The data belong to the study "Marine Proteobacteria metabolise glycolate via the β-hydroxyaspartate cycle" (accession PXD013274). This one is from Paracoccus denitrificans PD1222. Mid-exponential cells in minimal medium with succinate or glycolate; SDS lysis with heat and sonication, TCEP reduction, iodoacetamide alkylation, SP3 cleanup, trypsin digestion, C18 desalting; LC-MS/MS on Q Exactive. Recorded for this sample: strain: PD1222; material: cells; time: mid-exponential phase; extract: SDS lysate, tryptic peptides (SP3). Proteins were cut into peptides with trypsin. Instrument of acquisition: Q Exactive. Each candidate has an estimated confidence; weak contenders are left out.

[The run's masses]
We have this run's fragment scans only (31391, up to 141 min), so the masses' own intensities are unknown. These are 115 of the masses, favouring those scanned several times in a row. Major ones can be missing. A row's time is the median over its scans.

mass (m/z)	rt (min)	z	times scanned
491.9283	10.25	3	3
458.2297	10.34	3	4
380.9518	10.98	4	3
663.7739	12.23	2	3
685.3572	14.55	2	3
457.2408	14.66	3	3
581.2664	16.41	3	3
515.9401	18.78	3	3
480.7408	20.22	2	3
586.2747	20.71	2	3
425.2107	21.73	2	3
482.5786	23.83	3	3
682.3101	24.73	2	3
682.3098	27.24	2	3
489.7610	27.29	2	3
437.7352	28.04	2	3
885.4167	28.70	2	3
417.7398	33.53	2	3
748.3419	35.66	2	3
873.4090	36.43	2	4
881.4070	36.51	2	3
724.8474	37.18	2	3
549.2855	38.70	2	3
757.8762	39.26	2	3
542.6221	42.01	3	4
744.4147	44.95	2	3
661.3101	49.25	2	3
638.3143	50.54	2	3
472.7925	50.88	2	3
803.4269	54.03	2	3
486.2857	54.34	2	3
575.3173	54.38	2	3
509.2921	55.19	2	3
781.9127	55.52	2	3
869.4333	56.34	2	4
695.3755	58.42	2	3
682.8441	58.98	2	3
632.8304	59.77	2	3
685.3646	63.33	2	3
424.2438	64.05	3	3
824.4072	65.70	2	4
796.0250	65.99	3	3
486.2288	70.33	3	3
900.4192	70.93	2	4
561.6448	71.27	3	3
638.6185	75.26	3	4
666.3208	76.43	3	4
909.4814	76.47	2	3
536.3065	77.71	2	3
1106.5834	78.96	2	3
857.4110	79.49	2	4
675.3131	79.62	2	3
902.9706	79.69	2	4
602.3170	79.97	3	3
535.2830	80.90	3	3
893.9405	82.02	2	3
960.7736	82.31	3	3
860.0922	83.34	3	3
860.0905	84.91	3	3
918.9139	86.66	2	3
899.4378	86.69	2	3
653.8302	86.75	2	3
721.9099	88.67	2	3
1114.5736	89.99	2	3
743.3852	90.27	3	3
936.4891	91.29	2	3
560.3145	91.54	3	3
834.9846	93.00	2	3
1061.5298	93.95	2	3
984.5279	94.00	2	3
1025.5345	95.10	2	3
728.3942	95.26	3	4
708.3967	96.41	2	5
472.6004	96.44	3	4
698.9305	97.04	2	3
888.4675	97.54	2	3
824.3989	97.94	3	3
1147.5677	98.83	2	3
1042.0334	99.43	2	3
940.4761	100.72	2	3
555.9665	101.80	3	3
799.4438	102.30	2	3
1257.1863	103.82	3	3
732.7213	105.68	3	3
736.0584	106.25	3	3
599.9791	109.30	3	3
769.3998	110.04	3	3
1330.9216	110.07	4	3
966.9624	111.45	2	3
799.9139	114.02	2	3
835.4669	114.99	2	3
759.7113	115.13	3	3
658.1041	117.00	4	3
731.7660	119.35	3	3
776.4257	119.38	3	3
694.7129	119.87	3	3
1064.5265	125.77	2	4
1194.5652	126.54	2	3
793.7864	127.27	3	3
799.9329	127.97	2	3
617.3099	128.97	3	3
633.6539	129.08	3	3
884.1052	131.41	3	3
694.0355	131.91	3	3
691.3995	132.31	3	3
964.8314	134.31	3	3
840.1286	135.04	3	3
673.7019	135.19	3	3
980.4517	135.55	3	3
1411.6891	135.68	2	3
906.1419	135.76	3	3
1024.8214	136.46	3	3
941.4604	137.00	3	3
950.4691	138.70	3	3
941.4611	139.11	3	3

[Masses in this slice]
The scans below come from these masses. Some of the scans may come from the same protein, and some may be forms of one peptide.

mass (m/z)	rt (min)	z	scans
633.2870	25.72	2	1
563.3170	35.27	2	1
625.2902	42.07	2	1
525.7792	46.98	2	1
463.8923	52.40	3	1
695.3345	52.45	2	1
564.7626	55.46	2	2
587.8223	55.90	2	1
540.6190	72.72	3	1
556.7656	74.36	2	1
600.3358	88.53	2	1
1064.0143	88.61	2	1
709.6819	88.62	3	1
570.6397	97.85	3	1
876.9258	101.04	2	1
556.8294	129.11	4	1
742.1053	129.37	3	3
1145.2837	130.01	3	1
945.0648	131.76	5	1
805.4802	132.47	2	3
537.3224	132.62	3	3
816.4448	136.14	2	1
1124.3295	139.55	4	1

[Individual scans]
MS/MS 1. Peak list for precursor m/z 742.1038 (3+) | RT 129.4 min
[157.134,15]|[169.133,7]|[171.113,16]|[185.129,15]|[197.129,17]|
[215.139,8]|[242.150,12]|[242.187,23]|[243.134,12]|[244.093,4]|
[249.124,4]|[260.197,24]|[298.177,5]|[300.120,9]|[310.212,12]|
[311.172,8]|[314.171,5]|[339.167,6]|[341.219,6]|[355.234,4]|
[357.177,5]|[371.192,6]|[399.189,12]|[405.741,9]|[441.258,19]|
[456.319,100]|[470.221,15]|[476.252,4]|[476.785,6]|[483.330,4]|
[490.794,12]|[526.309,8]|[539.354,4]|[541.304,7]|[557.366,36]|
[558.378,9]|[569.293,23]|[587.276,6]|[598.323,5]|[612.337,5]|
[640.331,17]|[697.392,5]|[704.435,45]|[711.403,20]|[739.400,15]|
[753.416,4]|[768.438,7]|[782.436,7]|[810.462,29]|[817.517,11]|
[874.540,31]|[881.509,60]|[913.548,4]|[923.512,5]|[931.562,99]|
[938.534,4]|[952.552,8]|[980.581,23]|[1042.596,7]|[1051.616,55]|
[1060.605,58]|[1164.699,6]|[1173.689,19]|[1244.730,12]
Candidate peptides:
  LKPSDVAVAVAIEGGLFTPVLK, 99%
From: Acetyltransferase component of pyruvate dehydrogenase complex (Pden_3890, A1B8W2)
Fragment ions:
y2: 260.197
y4: 456.319
y5: 557.366
y6: 704.435
y7: 817.517
y8: 874.540
y9: 931.562
y10: 1060.605
y11: 1173.689
y12: 1244.730
b2: 242.187
b5: 541.304
b7: 711.403
b8(2+): 405.741
b9: 881.509
b9(2+): 441.258
b10: 980.581
b10(2+): 490.794
b11: 1051.616
b11(2+): 526.309
b12: 1164.699
y5-H2O: 539.354
y9-H2O: 913.548
y10-H2O: 1042.596
internal AI-CO: 157.134
internal PV-CO: 169.133
internal VA: 171.113
internal AI: 185.129
internal PV: 197.129
internal IE-CO: 215.139
internal AVA: 242.150
internal IE: 243.134
internal EGG: 244.093
internal FT: 249.124
internal TPV: 298.177
internal PSD: 300.120
internal PVL: 310.212
internal AIE: 314.171
internal VAVA: 341.219
internal AVAI: 355.234
internal IEGG: 357.177
internal AIEG: 371.192
internal PSDV: 399.189
internal PSDVAV: 569.293

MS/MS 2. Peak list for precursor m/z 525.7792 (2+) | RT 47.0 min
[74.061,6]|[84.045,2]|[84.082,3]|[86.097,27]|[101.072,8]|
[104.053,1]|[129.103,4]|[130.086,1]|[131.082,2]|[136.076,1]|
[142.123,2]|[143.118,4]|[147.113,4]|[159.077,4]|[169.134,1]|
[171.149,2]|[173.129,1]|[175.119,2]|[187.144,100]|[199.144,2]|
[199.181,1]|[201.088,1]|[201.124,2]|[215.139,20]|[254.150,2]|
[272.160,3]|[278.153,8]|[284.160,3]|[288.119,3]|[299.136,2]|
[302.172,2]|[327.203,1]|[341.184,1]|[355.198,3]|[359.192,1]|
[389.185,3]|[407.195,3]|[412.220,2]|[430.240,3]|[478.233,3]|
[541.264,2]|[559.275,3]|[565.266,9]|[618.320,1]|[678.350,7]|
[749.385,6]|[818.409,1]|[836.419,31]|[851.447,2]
Candidate peptides:
  TLSALSAEMK, 99%
From: Acetyltransferase component of pyruvate dehydrogenase complex (Pden_3890, A1B8W2)
Fragment ions:
y1: 147.113
y2: 278.153
y3: 407.195
y4: 478.233
y5: 565.266
y6: 678.350
y7: 749.385
y8: 836.419
b2: 215.139
b3: 302.172
y1-H2O: 129.103
y1-NH3: 130.086
y3-H2O: 389.185
y8-H2O: 818.409
b3-H2O: 284.160
b4-H2O: 355.198
a1: 74.061
a2: 187.144
internal SA-CO: 131.082
internal SA: 159.077
internal LS-CO: 173.129
internal AE: 201.088
internal LS: 201.124
internal LSA-H2O: 254.150
internal LSA: 272.160
internal SAE: 288.119
internal SALS: 359.192
immonium E-H2O: 84.045
immonium K-NH3: 84.082
immonium L/I: 86.097
immonium M: 104.053

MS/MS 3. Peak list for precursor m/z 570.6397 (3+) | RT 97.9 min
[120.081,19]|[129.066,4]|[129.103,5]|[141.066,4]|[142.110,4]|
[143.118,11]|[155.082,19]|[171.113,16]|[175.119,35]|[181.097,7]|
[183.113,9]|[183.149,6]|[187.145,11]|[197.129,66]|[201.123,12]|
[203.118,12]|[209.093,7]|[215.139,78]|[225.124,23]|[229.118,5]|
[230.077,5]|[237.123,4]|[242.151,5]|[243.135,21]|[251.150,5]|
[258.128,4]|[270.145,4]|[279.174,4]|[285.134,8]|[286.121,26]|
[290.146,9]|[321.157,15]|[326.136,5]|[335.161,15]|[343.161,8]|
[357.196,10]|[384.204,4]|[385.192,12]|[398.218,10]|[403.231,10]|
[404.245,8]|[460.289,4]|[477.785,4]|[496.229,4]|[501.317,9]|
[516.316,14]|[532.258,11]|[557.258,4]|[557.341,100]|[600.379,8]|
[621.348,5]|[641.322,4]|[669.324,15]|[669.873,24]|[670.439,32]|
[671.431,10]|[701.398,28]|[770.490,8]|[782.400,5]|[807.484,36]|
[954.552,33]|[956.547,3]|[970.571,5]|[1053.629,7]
Candidate peptides:
  ELEPGMVFHLPATLR, 99%
From: Peptidase M24 (Pden_3436, A1B7L3)
Fragment ions:
y1: 175.119
y4: 460.289
y5: 557.341
y5(2+): 279.174
y7: 807.484
y7(2+): 404.245
y8: 954.552
y8(2+): 477.785
y9: 1053.629
y11(2+): 621.348
y12(2+): 669.873
b2: 243.135
b2-H2O: 225.124
a2: 215.139
internal PG: 155.082
internal HL: 251.150
internal PAT: 270.145
internal FH: 285.134
internal PGM: 286.121
internal VFH: 384.204
internal PGMV: 385.192
internal FHL: 398.218
internal PGMVF: 532.258
internal PGMVFH: 669.324
immonium F: 120.081

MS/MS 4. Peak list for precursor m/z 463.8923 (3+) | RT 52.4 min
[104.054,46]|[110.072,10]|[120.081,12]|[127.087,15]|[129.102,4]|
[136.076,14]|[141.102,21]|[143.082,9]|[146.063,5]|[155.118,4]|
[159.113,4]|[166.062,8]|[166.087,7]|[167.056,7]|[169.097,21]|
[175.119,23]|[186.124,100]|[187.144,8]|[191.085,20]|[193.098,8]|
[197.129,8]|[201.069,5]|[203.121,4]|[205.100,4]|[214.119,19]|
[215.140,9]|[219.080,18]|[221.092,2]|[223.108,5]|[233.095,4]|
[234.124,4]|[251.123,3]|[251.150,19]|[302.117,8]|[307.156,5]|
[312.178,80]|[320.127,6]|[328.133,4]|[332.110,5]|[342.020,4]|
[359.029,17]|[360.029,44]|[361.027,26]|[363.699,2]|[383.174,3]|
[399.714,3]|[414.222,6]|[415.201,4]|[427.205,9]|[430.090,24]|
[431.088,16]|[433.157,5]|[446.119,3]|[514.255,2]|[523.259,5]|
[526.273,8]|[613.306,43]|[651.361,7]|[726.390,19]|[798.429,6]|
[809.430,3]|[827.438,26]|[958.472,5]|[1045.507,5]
Candidate peptides:
  NVMSMTLSVDHR, 99%
From: Acetyltransferase component of pyruvate dehydrogenase complex (Pden_3890, A1B8W2)
Fragment ions:
y1: 175.119
y2: 312.178
y3: 427.205
y4: 526.273
y5: 613.306
y5(2+): 307.156
y6: 726.390
y6(2+): 363.699
y7: 827.438
y7(2+): 414.222
y8: 958.472
y9: 1045.507
y9(2+): 523.259
b2: 214.119
y3-H2O(2+): 205.100
y7-H2O: 809.430
y9-H2O(2+): 514.255
b3-NH3: 328.133
a2: 186.124
internal TL-CO: 187.144
internal MS-CO: 191.085
internal TL-H2O: 197.129
internal MS-H2O: 201.069
internal TL: 215.140
internal MS: 219.080
internal MT: 233.095
internal SMT-H2O: 302.117
internal SMT: 320.127
immonium M: 104.054
immonium H: 110.072

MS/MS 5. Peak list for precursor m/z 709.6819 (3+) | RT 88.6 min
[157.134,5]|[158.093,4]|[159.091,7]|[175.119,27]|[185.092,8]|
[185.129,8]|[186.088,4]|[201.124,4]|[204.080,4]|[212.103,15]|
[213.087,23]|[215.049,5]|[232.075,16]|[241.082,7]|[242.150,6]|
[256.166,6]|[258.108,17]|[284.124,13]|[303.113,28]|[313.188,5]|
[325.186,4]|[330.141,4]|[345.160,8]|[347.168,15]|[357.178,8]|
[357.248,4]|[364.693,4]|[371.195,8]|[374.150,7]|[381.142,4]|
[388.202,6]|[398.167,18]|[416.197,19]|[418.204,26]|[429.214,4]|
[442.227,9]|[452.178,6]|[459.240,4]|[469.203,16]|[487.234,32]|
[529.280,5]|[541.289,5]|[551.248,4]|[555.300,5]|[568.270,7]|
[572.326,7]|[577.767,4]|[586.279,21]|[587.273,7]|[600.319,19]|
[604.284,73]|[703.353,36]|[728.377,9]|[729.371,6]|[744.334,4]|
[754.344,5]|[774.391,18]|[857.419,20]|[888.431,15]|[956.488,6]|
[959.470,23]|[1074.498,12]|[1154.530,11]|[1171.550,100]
Candidate peptides:
  AC[Carbamidomethyl]ALALQEVPDANAVWAGDR, 99%
From: Acetyltransferase component of pyruvate dehydrogenase complex (Pden_3890, A1B8W2)
Fragment ions:
y1: 175.119
y3: 347.168
y4: 418.204
y5: 604.284
y6: 703.353
y7: 774.391
y8: 888.431
y9: 959.470
y10: 1074.498
y11: 1171.550
y11(2+): 586.279
b2: 232.075
b3: 303.113
b4: 416.197
b5: 487.234
b6: 600.319
b7: 728.377
b8: 857.419
b9: 956.488
y1-NH3: 158.093
y3-NH3: 330.141
y11-NH3: 1154.530
y11-NH3(2+): 577.767
a2: 204.080
a4: 388.202
a5: 459.240
a6: 572.326
internal AL-CO: 157.134
internal PD-CO: 185.092
internal AL: 185.129
internal AN: 186.088
internal PD: 213.087
internal LQ: 242.150
internal ALA: 256.166
internal QE: 258.108
internal PDA: 284.124
internal ALQ: 313.188
internal C[Carbamidomethyl]AL: 345.160
internal QEV: 357.178
internal LQE: 371.195
internal PDAN: 398.167
internal ALQE: 442.227
internal PDANA: 469.203
internal PDANAV: 568.270
immonium W: 159.091

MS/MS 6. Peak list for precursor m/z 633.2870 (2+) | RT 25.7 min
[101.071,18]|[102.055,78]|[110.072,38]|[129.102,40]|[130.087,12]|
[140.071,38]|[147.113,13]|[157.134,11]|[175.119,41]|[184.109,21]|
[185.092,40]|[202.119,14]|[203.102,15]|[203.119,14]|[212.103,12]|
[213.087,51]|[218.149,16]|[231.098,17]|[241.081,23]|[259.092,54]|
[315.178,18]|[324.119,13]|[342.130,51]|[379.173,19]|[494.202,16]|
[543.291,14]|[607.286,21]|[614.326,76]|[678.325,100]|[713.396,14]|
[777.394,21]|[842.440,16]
Candidate peptides:
  ETEEVALDGM[Oxidation]R, 99%
From: Acetyltransferase component of pyruvate dehydrogenase complex (Pden_3890, A1B8W2)
Fragment ions:
y1: 175.119
y3: 379.173
y4: 494.202
y5: 607.286
y6: 678.325
y7: 777.394
b2: 231.098
y3-CH4SO: 315.178
y5-CH4SO: 543.291
y6-CH4SO: 614.326
y7-CH4SO: 713.396
y8-CH4SO: 842.440
b2-H2O: 213.087
b3-H2O: 342.130
a1: 102.055
a2: 203.102
internal EE-H2O: 241.081
internal EE: 259.092

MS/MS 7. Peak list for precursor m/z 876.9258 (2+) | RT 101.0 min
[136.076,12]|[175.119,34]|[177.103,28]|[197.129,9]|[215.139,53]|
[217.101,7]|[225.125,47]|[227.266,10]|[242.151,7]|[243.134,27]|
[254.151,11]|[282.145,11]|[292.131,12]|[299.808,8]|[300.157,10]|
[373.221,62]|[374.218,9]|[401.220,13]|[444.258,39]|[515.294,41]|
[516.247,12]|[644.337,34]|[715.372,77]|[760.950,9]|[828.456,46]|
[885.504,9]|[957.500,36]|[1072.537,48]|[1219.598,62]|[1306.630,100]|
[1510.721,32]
Candidate peptides:
  ELGFSFDELAEAAPTR, 99%
From: Histone family protein nucleoid-structuring protein H-NS (Pden_1545, A1B2A1)
Fragment ions:
y1: 175.119
y3: 373.221
y4: 444.258
y5: 515.294
y6: 644.337
y7: 715.372
y8: 828.456
y9: 957.500
y10: 1072.537
y11: 1219.598
y12: 1306.630
y14: 1510.721
b2: 243.134
b3: 300.157
b2-H2O: 225.125
b3-H2O: 282.145
b5-H2O: 516.247
a2: 215.139
internal GFS: 292.131

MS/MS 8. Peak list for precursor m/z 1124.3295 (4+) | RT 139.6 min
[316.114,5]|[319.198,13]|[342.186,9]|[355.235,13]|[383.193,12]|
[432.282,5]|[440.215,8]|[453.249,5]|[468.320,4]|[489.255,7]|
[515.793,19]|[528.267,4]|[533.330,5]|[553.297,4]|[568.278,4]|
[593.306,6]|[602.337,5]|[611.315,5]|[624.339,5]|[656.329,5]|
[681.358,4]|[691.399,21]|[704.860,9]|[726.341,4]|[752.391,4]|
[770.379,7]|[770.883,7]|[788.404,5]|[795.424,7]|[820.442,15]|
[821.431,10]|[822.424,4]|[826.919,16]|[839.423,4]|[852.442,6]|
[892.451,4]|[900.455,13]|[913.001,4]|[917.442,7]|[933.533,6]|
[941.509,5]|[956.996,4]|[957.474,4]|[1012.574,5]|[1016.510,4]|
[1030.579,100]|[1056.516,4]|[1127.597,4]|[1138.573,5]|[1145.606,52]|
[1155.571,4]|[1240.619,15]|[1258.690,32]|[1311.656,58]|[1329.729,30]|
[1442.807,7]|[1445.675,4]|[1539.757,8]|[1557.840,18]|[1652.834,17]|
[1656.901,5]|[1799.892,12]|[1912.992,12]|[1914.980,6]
Candidate peptides:
  GVVVIGEGERDEAPMLFIGEEVGTGAGPAVDIALDPLEGTTLTAK, 90%
Fragment ions:
y3: 319.198
y4: 432.282
y5: 533.330
y7: 691.399
y8: 820.442
y9: 933.533
y10: 1030.579
y10(2+): 515.793
y11: 1145.606
y12: 1258.690
y13: 1329.729
y14: 1442.807
y15: 1557.840
y16: 1656.901
y18(2+): 913.001
y19(2+): 941.509
b4: 355.235
b5: 468.320
b12: 1240.619
b13: 1311.656
b13(2+): 656.329
b14(2+): 704.860
b15: 1539.757
b15(2+): 770.379
b16: 1652.834
b16(2+): 826.919
b17: 1799.892
b17(2+): 900.455
b18: 1912.992
b18(2+): 956.996
y10-H2O: 1012.574
y11-H2O: 1127.597
b22-NH3(2+): 1155.571
internal EGE: 316.114
internal PML: 342.186
internal PAVD: 383.193
internal PMLF: 489.255
internal PMLFI: 602.337
b15(2+) M+1: 770.883

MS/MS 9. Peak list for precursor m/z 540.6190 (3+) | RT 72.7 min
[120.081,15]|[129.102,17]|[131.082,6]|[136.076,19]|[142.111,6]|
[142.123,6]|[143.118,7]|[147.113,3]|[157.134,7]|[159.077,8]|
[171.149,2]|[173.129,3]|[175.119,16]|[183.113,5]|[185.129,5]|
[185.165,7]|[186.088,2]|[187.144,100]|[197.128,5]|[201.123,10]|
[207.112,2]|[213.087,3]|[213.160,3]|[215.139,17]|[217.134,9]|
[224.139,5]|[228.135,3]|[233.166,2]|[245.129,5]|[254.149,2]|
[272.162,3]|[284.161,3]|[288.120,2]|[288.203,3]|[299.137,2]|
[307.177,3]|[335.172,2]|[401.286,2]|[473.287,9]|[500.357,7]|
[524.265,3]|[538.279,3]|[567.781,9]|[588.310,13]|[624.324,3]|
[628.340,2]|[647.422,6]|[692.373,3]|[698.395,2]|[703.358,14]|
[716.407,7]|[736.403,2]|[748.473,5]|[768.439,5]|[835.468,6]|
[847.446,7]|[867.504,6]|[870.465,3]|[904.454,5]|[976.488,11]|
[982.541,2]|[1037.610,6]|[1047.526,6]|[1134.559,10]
Compared with scan 2, the neutral mass is about 569.29 Da heavier. Shared peaks include scan 2's b2. Moved by the same mass: that scan's y1 to 716.407 (y6 here), y2 to 847.446 (y7 here), y3 to 976.488 (y8 here), y4 to 1047.526 (y9 here), y5 to 1134.559 (y10 here).
Candidate peptides:
  TLSALSAEMKDLANR, 99%
From: Acetyltransferase component of pyruvate dehydrogenase complex (Pden_3890, A1B8W2)
Fragment ions:
y1: 175.119
y4: 473.287
y5: 588.310
y6: 716.407
y7: 847.446
y8: 976.488
y9: 1047.526
y9(2+): 524.265
y10: 1134.559
y10(2+): 567.781
y11(2+): 624.324
y13(2+): 703.358
b2: 215.139
y6-H2O: 698.395
b2-H2O: 197.128
b3-H2O: 284.161
a2: 187.144
internal SA-CO: 131.082
internal AL-CO: 157.134
internal SA: 159.077
internal LS-CO: 173.129
internal LS-H2O: 183.113
internal AL: 185.129
internal AN: 186.088
internal LS: 201.123
internal LSA-H2O: 254.149
internal LSA: 272.162
internal SAE: 288.120

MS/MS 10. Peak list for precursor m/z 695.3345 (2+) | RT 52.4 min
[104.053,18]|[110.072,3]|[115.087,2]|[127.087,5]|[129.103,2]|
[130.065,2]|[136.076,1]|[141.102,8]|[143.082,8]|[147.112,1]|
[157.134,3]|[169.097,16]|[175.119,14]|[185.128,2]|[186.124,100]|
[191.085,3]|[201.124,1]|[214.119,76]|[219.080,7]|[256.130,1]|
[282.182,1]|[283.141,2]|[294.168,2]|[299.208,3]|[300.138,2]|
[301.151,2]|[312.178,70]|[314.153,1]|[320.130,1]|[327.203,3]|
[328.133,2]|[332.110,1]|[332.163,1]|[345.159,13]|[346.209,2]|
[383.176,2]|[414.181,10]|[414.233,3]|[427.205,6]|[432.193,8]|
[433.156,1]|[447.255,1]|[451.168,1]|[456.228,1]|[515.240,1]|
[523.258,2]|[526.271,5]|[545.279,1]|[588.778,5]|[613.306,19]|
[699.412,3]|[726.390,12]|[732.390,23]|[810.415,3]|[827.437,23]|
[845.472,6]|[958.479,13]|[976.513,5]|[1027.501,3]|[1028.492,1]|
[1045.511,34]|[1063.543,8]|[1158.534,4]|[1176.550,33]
Same neutral mass as scan 4, in a different charge state and at about the same time. The peaks in common include that scan's y3, y4, y5, y6, y7, y8, y9 and y9(2+).
Candidate peptides:
  NVMSMTLSVDHR, 99%
From: Acetyltransferase component of pyruvate dehydrogenase complex (Pden_3890, A1B8W2)
Fragment ions:
y1: 175.119
y2: 312.178
y3: 427.205
y4: 526.271
y5: 613.306
y6: 726.390
y7: 827.437
y8: 958.479
y9: 1045.511
y9(2+): 523.258
y10: 1176.550
y10(2+): 588.778
b2: 214.119
b3: 345.159
b4: 432.193
y2-H2O: 294.168
y7-NH3: 810.415
y9-H2O: 1027.501
y9-NH3: 1028.492
y10-H2O: 1158.534
b3-NH3: 328.133
b4-H2O: 414.181
a2: 186.124
internal MS-CO: 191.085
internal LS: 201.124
internal MS: 219.080
internal SMT: 320.130
internal MSMT: 451.168
immonium M: 104.053
immonium H: 110.072

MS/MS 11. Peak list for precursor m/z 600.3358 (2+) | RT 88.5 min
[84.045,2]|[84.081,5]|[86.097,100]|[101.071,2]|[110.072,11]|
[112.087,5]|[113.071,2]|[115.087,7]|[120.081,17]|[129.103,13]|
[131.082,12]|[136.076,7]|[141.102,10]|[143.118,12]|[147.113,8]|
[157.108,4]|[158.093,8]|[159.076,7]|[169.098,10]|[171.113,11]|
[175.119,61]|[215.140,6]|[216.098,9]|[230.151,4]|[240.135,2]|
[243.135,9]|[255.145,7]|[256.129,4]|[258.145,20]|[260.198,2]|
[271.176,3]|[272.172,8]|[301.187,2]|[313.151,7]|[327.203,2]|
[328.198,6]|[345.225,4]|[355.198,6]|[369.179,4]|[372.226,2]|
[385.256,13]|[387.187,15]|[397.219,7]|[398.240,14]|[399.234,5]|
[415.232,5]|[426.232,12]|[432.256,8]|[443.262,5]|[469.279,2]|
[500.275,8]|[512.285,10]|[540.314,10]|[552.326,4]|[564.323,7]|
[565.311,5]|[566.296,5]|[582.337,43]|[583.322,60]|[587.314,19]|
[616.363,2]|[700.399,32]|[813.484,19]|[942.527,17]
Candidate peptides:
  SGIEILSDLPR, 99%
From: Peptidase M24 (Pden_3436, A1B7L3)
Fragment ions:
y1: 175.119
y2: 272.172
y3: 385.256
y5: 587.314
y7: 813.484
y8: 942.527
b3: 258.145
b4: 387.187
b5: 500.275
y1-H2O: 157.108
y1-NH3: 158.093
y2-NH3: 255.145
y7-H2O(2+): 398.240
b3-H2O: 240.135
b4-H2O: 369.179
a3: 230.151
internal GI-CO: 143.118
internal GI: 171.113
internal IE-CO: 215.140
internal IE: 243.135
immonium E-H2O: 84.045
immonium L/I: 86.097
immonium R-NH3: 112.087

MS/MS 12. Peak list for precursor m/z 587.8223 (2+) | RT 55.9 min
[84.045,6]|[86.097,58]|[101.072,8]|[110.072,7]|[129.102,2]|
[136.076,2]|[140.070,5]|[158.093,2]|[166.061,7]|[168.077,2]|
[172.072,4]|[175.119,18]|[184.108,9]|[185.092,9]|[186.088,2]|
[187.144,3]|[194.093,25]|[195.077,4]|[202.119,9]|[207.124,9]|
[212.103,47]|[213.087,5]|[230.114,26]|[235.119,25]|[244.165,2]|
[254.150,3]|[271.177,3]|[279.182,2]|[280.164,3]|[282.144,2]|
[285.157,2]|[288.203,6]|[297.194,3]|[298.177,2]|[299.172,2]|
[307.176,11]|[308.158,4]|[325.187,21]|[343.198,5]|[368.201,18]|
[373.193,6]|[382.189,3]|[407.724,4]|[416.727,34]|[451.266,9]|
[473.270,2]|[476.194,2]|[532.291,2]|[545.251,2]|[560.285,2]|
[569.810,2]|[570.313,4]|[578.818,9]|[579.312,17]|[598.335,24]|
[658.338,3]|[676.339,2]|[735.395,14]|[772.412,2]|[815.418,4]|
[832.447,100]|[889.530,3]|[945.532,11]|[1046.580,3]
Candidate peptides:
  QTIPHFYLR, 99%
From: Acetyltransferase component of pyruvate dehydrogenase complex (Pden_3890, A1B8W2)
Fragment ions:
y1: 175.119
y2: 288.203
y3: 451.266
y4: 598.335
y5: 735.395
y5(2+): 368.201
y6: 832.447
y6(2+): 416.727
y7: 945.532
y7(2+): 473.270
y8: 1046.580
b2: 230.114
b3: 343.198
y1-NH3: 158.093
y2-NH3: 271.177
y6-NH3: 815.418
b2-H2O: 212.103
b2-NH3: 213.087
b3-H2O: 325.187
b5-NH3: 560.285
a1: 101.072
a2: 202.119
prec-H2O(2+): 578.818
prec-NH3(2+): 579.312
internal PH-CO: 207.124
internal PH: 235.119
internal PHF: 382.189
internal PHFY: 545.251
internal PHFYL: 658.338
immonium Q-NH3: 84.045
immonium L/I: 86.097
immonium H: 110.072
immonium Y: 136.076

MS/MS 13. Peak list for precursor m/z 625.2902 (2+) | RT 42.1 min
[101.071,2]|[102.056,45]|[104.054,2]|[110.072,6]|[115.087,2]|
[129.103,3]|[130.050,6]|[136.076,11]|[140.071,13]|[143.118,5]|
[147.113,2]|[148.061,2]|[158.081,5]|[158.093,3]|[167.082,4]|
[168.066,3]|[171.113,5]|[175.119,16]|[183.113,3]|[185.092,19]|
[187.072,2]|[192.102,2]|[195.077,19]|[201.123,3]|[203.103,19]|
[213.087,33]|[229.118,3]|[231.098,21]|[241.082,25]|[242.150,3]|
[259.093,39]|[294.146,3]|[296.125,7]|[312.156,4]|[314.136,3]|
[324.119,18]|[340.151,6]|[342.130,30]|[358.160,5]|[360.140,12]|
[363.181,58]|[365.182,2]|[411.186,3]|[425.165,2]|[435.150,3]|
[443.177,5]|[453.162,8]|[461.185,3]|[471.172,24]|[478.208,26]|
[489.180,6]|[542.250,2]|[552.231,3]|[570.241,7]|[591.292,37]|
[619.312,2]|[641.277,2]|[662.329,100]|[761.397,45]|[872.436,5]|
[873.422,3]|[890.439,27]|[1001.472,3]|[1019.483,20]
Against scan 6, this peptide measures about 15.99 Da lighter. The peaks in common include that scan's b2 and y1. Moved by the same mass: scan 6's y3 to 363.181, y4 to 478.208, y5 to 591.292, y6 to 662.329, y7 to 761.397.
Candidate peptides:
  ETEEVALDGMR, 99%
From: Acetyltransferase component of pyruvate dehydrogenase complex (Pden_3890, A1B8W2)
Fragment ions:
y1: 175.119
y3: 363.181
y4: 478.208
y5: 591.292
y6: 662.329
y7: 761.397
y8: 890.439
y9: 1019.483
b2: 231.098
b3: 360.140
b4: 489.180
y1-NH3: 158.093
y4-NH3: 461.185
y8-H2O: 872.436
y8-NH3: 873.422
y9-H2O: 1001.472
b2-H2O: 213.087
b3-H2O: 342.130
b4-H2O: 471.172
b5-H2O: 570.241
b6-H2O: 641.277
a1: 102.056
a2: 203.103
internal VA-CO: 143.118
internal VA: 171.113
internal EV-CO: 201.123
internal EV: 229.118
internal EE-H2O: 241.082
internal EE: 259.093
internal EEV-H2O: 340.151
internal EEV: 358.160
immonium M: 104.054

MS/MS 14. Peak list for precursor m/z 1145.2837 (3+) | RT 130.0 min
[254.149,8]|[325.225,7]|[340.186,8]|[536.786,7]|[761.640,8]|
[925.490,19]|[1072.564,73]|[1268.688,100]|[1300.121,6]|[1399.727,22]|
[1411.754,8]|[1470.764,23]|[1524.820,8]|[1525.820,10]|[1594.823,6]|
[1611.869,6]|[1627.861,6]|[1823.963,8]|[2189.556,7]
Candidate peptides:
  LVAHGGNYIFPEIISPVGVAMPVPATDELGLTR, 90%
From: Response regulator receiver protein (Pden_4339, A1BA59)
Fragment ions:
y12: 1268.688
y13: 1399.727
y14: 1470.764
b9: 925.490
b10: 1072.564
b10(2+): 536.786
b13: 1411.754
b14: 1524.820
b15: 1611.869
b15-NH3: 1594.823
internal PVG: 254.149
internal PEI: 340.186
b14 M+1: 1525.820

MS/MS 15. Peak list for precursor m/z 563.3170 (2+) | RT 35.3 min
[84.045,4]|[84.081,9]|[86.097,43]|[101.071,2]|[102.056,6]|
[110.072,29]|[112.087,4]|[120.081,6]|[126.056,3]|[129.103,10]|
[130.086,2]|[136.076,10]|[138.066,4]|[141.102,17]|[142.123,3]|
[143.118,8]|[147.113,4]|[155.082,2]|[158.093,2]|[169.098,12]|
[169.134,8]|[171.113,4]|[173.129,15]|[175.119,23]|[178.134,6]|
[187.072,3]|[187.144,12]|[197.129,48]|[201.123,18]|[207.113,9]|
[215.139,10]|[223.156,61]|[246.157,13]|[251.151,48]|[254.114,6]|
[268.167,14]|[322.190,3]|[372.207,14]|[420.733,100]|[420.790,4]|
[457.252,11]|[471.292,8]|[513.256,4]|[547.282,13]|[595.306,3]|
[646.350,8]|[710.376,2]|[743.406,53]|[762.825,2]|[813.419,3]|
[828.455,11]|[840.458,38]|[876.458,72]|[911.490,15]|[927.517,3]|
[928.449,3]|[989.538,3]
Candidate peptides:
  LTAPPVTAEAR, 99%
From: Major facilitator superfamily MFS_1 (Pden_1992, A1B3J0)
Fragment ions:
y1: 175.119
y2: 246.157
y5: 547.282
y6: 646.350
y7: 743.406
y7(2+): 372.207
y8: 840.458
y8(2+): 420.733
y9: 911.490
b2: 215.139
y1-NH3: 158.093
b2-H2O: 197.129
b3-H2O: 268.167
a2: 187.144
internal AP-CO: 141.102
internal AP: 169.098
internal VT-CO: 173.129
internal VT: 201.123
internal PPVTAE: 595.306
immonium E-H2O: 84.045
immonium L/I: 86.097
immonium E: 102.056
immonium R-NH3: 112.087

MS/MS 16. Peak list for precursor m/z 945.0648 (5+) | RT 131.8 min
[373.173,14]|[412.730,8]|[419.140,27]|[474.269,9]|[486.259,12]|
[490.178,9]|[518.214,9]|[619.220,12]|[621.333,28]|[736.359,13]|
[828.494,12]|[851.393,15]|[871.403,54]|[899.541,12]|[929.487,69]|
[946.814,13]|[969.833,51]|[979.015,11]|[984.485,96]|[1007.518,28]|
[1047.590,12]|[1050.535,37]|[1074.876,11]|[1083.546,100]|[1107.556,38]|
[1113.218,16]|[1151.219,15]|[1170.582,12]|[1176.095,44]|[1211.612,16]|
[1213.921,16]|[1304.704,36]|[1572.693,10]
Candidate peptides:
  DSGLFDHVIVSTDDAEIAETALAHGAEVPFPRPVELADDFTPTR, 90%
Fragment ions:
y4: 474.269
y5: 621.333
y6: 736.359
y7: 851.393
y16(2+): 929.487
y17(2+): 979.015
y20(2+): 1107.556
y21(2+): 1176.095
y22(2+): 1211.612
y27(3+): 969.833
y28(3+): 1007.518
y29(3+): 1050.535
b4: 373.173
b8: 871.403
b9: 984.485
b10: 1083.546
b11: 1170.582
b15: 1572.693
internal STDD: 419.140

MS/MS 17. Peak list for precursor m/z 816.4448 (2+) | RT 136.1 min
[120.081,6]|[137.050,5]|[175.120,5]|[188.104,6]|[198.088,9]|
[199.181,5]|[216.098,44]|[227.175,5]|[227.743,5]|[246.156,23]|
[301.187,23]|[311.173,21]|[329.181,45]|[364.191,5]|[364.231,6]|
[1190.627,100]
Candidate peptides:
  NTLIPLDMIFIDAR, 85%
  something unlisted, 15%
From: DUF192 domain-containing protein (Pden_0860, A1B0C8)
Fragment ions:
y1: 175.120
y2: 246.156
y10: 1190.627
b2: 216.098
b3: 329.181
b2-H2O: 198.088
b3-H2O: 311.173
a2: 188.104
a3: 301.187
internal LI-CO: 199.181
internal LI: 227.175
immonium F: 120.081

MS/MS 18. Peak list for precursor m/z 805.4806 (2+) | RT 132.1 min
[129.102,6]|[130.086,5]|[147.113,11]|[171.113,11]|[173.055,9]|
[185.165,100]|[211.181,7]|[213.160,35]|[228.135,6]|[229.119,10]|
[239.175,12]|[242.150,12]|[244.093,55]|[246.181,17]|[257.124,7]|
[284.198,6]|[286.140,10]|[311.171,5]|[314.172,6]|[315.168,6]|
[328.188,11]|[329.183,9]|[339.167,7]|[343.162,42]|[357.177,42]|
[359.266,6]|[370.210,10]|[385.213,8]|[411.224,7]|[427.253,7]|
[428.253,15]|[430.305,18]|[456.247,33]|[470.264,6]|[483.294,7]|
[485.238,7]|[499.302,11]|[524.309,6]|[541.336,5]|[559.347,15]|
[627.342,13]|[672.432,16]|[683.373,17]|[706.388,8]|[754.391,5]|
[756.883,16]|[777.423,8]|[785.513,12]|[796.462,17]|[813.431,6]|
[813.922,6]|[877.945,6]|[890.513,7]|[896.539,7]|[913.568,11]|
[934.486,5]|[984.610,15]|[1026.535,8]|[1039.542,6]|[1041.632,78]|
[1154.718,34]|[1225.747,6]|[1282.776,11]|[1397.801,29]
Candidate peptides:
  VIDGALGAQLLEAIVK, 99%
From: Acetyltransferase component of pyruvate dehydrogenase complex (Pden_3890, A1B8W2)
Fragment ions:
y1: 147.113
y2: 246.181
y3: 359.266
y4: 430.305
y5: 559.347
y6: 672.432
y7: 785.513
y8: 913.568
y9: 984.610
y10: 1041.632
y11: 1154.718
y12: 1225.747
y13: 1282.776
y14: 1397.801
b2: 213.160
b3: 328.188
b4: 385.213
b5: 456.247
y1-H2O: 129.102
y1-NH3: 130.086
y5-H2O: 541.336
y8-NH3: 896.539
a2: 185.165
a5: 428.253
internal LG: 171.113
internal DG: 173.055
internal ID: 229.119
internal QL: 242.150
internal DGA: 244.093
internal GAQ: 257.124
internal AIV: 284.198
internal IDG: 286.140
internal LEA: 314.172
internal IDGA: 357.177
internal LGAQ: 370.210
internal LLEA: 427.253

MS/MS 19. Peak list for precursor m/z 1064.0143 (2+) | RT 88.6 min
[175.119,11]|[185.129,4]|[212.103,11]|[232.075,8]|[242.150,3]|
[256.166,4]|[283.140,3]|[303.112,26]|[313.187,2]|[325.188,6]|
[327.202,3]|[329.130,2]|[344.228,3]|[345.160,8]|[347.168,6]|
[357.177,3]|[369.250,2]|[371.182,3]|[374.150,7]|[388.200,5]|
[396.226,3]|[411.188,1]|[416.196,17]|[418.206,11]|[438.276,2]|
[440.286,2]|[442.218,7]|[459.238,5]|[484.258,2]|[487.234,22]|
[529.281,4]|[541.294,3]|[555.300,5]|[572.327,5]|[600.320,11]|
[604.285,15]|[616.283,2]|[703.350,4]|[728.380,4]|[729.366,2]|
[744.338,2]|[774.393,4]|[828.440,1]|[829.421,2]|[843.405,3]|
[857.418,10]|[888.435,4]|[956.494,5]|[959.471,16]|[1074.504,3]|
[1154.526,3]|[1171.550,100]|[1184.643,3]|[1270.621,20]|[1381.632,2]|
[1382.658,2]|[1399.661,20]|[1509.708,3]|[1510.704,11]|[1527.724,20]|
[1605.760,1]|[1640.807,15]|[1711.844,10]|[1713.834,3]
Same neutral mass as scan 5, in a different charge state and at about the same time. Shared peaks include scan 5's y4, y5, y6, y7, y8, y9, y10 and y11.
Candidate peptides:
  AC[Carbamidomethyl]ALALQEVPDANAVWAGDR, 99%
From: Acetyltransferase component of pyruvate dehydrogenase complex (Pden_3890, A1B8W2)
Fragment ions:
y1: 175.119
y3: 347.168
y4: 418.206
y5: 604.285
y6: 703.350
y7: 774.393
y8: 888.435
y9: 959.471
y10: 1074.504
y11: 1171.550
y12: 1270.621
y13: 1399.661
y14: 1527.724
y15: 1640.807
y16: 1711.844
b2: 232.075
b3: 303.112
b4: 416.196
b5: 487.234
b6: 600.320
b7: 728.380
b8: 857.418
b9: 956.494
y11-NH3: 1154.526
y14-H2O: 1509.708
y14-NH3: 1510.704
a4: 388.200
a5: 459.238
a6: 572.327
a8: 829.421
internal AL: 185.129
internal LQ: 242.150
internal ALA: 256.166
internal ALQ: 313.187
internal C[Carbamidomethyl]AL: 345.160
internal QEV: 357.177
internal ALAL: 369.250

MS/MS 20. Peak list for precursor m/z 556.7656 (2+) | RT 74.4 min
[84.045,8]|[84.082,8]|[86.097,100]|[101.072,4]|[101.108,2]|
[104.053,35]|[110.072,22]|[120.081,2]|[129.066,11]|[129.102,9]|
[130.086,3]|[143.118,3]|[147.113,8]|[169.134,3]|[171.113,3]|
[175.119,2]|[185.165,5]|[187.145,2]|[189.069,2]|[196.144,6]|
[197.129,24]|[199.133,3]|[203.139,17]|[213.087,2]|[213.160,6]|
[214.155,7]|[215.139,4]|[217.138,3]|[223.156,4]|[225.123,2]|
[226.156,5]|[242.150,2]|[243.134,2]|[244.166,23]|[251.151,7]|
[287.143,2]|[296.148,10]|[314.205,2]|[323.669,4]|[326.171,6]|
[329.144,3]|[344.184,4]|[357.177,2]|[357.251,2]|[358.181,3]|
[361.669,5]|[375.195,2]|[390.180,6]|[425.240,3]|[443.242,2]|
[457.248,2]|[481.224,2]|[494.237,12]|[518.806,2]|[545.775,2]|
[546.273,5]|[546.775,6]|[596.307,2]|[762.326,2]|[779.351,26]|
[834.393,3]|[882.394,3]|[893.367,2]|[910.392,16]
Candidate peptides:
  HLENPMGMLA, 99%
From: Acetyltransferase component of pyruvate dehydrogenase complex (Pden_3890, A1B8W2)
Fragment ions:
y2: 203.139
b2: 251.151
b4: 494.237
b5(2+): 296.148
b6(2+): 361.669
b7: 779.351
b7(2+): 390.180
b8: 910.392
b5-H2O(2+): 287.143
b7-NH3: 762.326
b8-NH3: 893.367
a2: 223.156
a8: 882.394
internal MG: 189.069
internal LE-CO: 215.139
internal LE-H2O: 225.123
internal LE: 243.134
internal LEN: 357.177
immonium E-H2O: 84.045
immonium L/I: 86.097
immonium M: 104.053
immonium H: 110.072

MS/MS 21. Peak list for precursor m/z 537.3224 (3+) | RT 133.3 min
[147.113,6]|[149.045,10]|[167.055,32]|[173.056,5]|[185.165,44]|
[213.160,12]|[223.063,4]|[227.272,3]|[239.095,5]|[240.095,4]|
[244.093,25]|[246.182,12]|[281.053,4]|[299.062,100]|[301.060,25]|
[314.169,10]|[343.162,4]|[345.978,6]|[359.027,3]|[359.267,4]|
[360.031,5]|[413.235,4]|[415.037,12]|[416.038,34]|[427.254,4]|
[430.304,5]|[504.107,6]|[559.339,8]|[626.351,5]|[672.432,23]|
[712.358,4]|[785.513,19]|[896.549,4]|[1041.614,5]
The same neutral mass as scan 18, in a different charge state. Shared peaks include that scan's b2, y1, y2, y3, y4, y5, y6 and y7.
Candidate peptides:
  VIDGALGAQLLEAIVK, 99%
From: Acetyltransferase component of pyruvate dehydrogenase complex (Pden_3890, A1B8W2)
Fragment ions:
y1: 147.113
y2: 246.182
y3: 359.267
y4: 430.304
y5: 559.339
y6: 672.432
y7: 785.513
b2: 213.160
b7: 626.351
y8-NH3: 896.549
a2: 185.165
internal DGA: 244.093
internal LEA: 314.169
internal LLEA: 427.254

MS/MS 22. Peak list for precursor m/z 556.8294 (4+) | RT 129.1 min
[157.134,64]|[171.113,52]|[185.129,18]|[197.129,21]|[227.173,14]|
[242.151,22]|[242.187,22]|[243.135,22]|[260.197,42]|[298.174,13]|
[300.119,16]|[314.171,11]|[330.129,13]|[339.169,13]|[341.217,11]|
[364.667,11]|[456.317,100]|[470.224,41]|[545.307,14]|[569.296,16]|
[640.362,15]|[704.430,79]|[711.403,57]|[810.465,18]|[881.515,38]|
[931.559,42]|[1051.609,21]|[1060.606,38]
The same neutral mass as scan 1, in a different charge state and at about the same time. Recurring here: that scan's b7, b9, b11, y2, y4, y6, y9 and y10.
Candidate peptides:
  LKPSDVAVAVAIEGGLFTPVLK, 99%
From: Acetyltransferase component of pyruvate dehydrogenase complex (Pden_3890, A1B8W2)
Fragment ions:
y2: 260.197
y4: 456.317
y6: 704.430
y9: 931.559
y10: 1060.606
b2: 242.187
b6: 640.362
b7: 711.403
b8: 810.465
b9: 881.515
b11: 1051.609
internal AI-CO: 157.134
internal VA: 171.113
internal AI: 185.129
internal PV: 197.129
internal AVA: 242.151
internal IE: 243.135
internal TPV: 298.174
internal PSD: 300.119
internal AIE: 314.171
internal VAVA: 341.217
internal PSDVA: 470.224
internal PSDVAV: 569.296

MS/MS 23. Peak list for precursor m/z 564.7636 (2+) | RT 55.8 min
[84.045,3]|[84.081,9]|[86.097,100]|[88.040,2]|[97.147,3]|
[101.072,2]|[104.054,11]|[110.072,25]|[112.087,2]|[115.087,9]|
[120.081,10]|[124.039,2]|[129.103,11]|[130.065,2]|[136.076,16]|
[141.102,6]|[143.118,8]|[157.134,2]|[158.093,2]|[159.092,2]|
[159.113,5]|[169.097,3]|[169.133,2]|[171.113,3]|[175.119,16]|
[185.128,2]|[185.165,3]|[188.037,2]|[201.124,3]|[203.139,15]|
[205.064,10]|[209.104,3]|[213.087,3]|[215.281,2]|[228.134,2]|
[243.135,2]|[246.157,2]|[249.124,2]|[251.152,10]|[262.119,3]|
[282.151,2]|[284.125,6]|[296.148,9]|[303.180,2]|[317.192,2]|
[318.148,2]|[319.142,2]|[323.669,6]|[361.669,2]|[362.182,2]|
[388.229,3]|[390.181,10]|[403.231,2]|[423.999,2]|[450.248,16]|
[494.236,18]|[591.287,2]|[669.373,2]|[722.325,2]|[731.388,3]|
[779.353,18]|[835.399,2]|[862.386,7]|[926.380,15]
Compared with scan 20, this peptide measures about 16.00 Da heavier. Shared peaks include that scan's b2, b4, b5(2+), b6(2+), b7, b7(2+) and y2. Shifted by that mass: that scan's b8 to 926.380.
Candidate peptides:
  HLENPMGM[Oxidation]LA, 99%
From: Acetyltransferase component of pyruvate dehydrogenase complex (Pden_3890, A1B8W2)
Fragment ions:
y2: 203.139
b2: 251.152
b4: 494.236
b5: 591.287
b5(2+): 296.148
b6: 722.325
b6(2+): 361.669
b7: 779.353
b7(2+): 390.181
b8: 926.380
y2-H2O: 185.128
b3-H2O: 362.182
b8-CH4SO: 862.386
internal GM[Oxidation]: 205.064
internal LE: 243.135
internal GM[Oxidation]L: 318.148
immonium E-H2O: 84.045
immonium L/I: 86.097
immonium M: 104.054
immonium H: 110.072

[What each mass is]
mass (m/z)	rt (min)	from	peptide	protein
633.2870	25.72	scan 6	ETEEVALDGM[Oxidation]R	Acetyltransferase component of pyruvate dehydrogenase complex (A1B8W2)
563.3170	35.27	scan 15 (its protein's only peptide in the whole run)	LTAPPVTAEAR	Major facilitator superfamily MFS_1 (A1B3J0) (rests on one peptide)
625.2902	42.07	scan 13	ETEEVALDGMR	Acetyltransferase component of pyruvate dehydrogenase complex (A1B8W2)
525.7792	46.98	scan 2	TLSALSAEMK	Acetyltransferase component of pyruvate dehydrogenase complex (A1B8W2)
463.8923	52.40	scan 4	NVMSMTLSVDHR	Acetyltransferase component of pyruvate dehydrogenase complex (A1B8W2)
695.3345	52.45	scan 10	NVMSMTLSVDHR	Acetyltransferase component of pyruvate dehydrogenase complex (A1B8W2)
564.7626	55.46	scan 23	HLENPMGM[Oxidation]LA	Acetyltransferase component of pyruvate dehydrogenase complex (A1B8W2)
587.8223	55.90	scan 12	QTIPHFYLR	Acetyltransferase component of pyruvate dehydrogenase complex (A1B8W2)
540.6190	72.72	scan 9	TLSALSAEMKDLANR	Acetyltransferase component of pyruvate dehydrogenase complex (A1B8W2)
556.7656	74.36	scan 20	HLENPMGMLA	Acetyltransferase component of pyruvate dehydrogenase complex (A1B8W2)
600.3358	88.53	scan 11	SGIEILSDLPR	Peptidase M24 (A1B7L3)
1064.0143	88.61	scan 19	AC[Carbamidomethyl]ALALQEVPDANAVWAGDR	Acetyltransferase component of pyruvate dehydrogenase complex (A1B8W2)
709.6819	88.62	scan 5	AC[Carbamidomethyl]ALALQEVPDANAVWAGDR	Acetyltransferase component of pyruvate dehydrogenase complex (A1B8W2)
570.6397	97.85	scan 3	ELEPGMVFHLPATLR	Peptidase M24 (A1B7L3)
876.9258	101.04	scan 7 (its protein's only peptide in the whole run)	ELGFSFDELAEAAPTR	Histone family protein nucleoid-structuring protein H-NS (A1B2A1) (rests on one peptide)
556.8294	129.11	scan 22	LKPSDVAVAVAIEGGLFTPVLK	Acetyltransferase component of pyruvate dehydrogenase complex (A1B8W2)
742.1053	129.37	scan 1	LKPSDVAVAVAIEGGLFTPVLK	Acetyltransferase component of pyruvate dehydrogenase complex (A1B8W2)
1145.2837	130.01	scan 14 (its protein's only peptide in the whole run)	LVAHGGNYIFPEIISPVGVAMPVPATDELGLTR	Response regulator receiver protein (A1BA59) (rests on one peptide)
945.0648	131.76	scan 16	DSGLFDHVIVSTDDAEIAETALAHGAEVPFPRPVELADDFTPTR	-
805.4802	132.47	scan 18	VIDGALGAQLLEAIVK	Acetyltransferase component of pyruvate dehydrogenase complex (A1B8W2)
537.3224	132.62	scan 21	VIDGALGAQLLEAIVK	Acetyltransferase component of pyruvate dehydrogenase complex (A1B8W2)
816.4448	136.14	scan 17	NTLIPLDMIFIDAR	DUF192 domain-containing protein (A1B0C8)
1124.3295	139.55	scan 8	GVVVIGEGERDEAPMLFIGEEVGTGAGPAVDIALDPLEGTTLTAK	-

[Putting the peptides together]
- Scans 1, 2, 4, 5, 6, 9, 10, 12, 13, 18, 19, 20, 21, 22 and 23: 9 peptides of Acetyltransferase component of pyruvate dehydrogenase complex (Pden_3890, A1B8W2). These scans cover residues 207-217, 229-237, 272-291, 295-316, 322-336 and 397-434 of its 434 residues.
- Scans 3 and 11: 2 peptides of Peptidase M24 (Pden_3436, A1B7L3). These scans cover residues 350-364 and 382-392 of its 397 residues.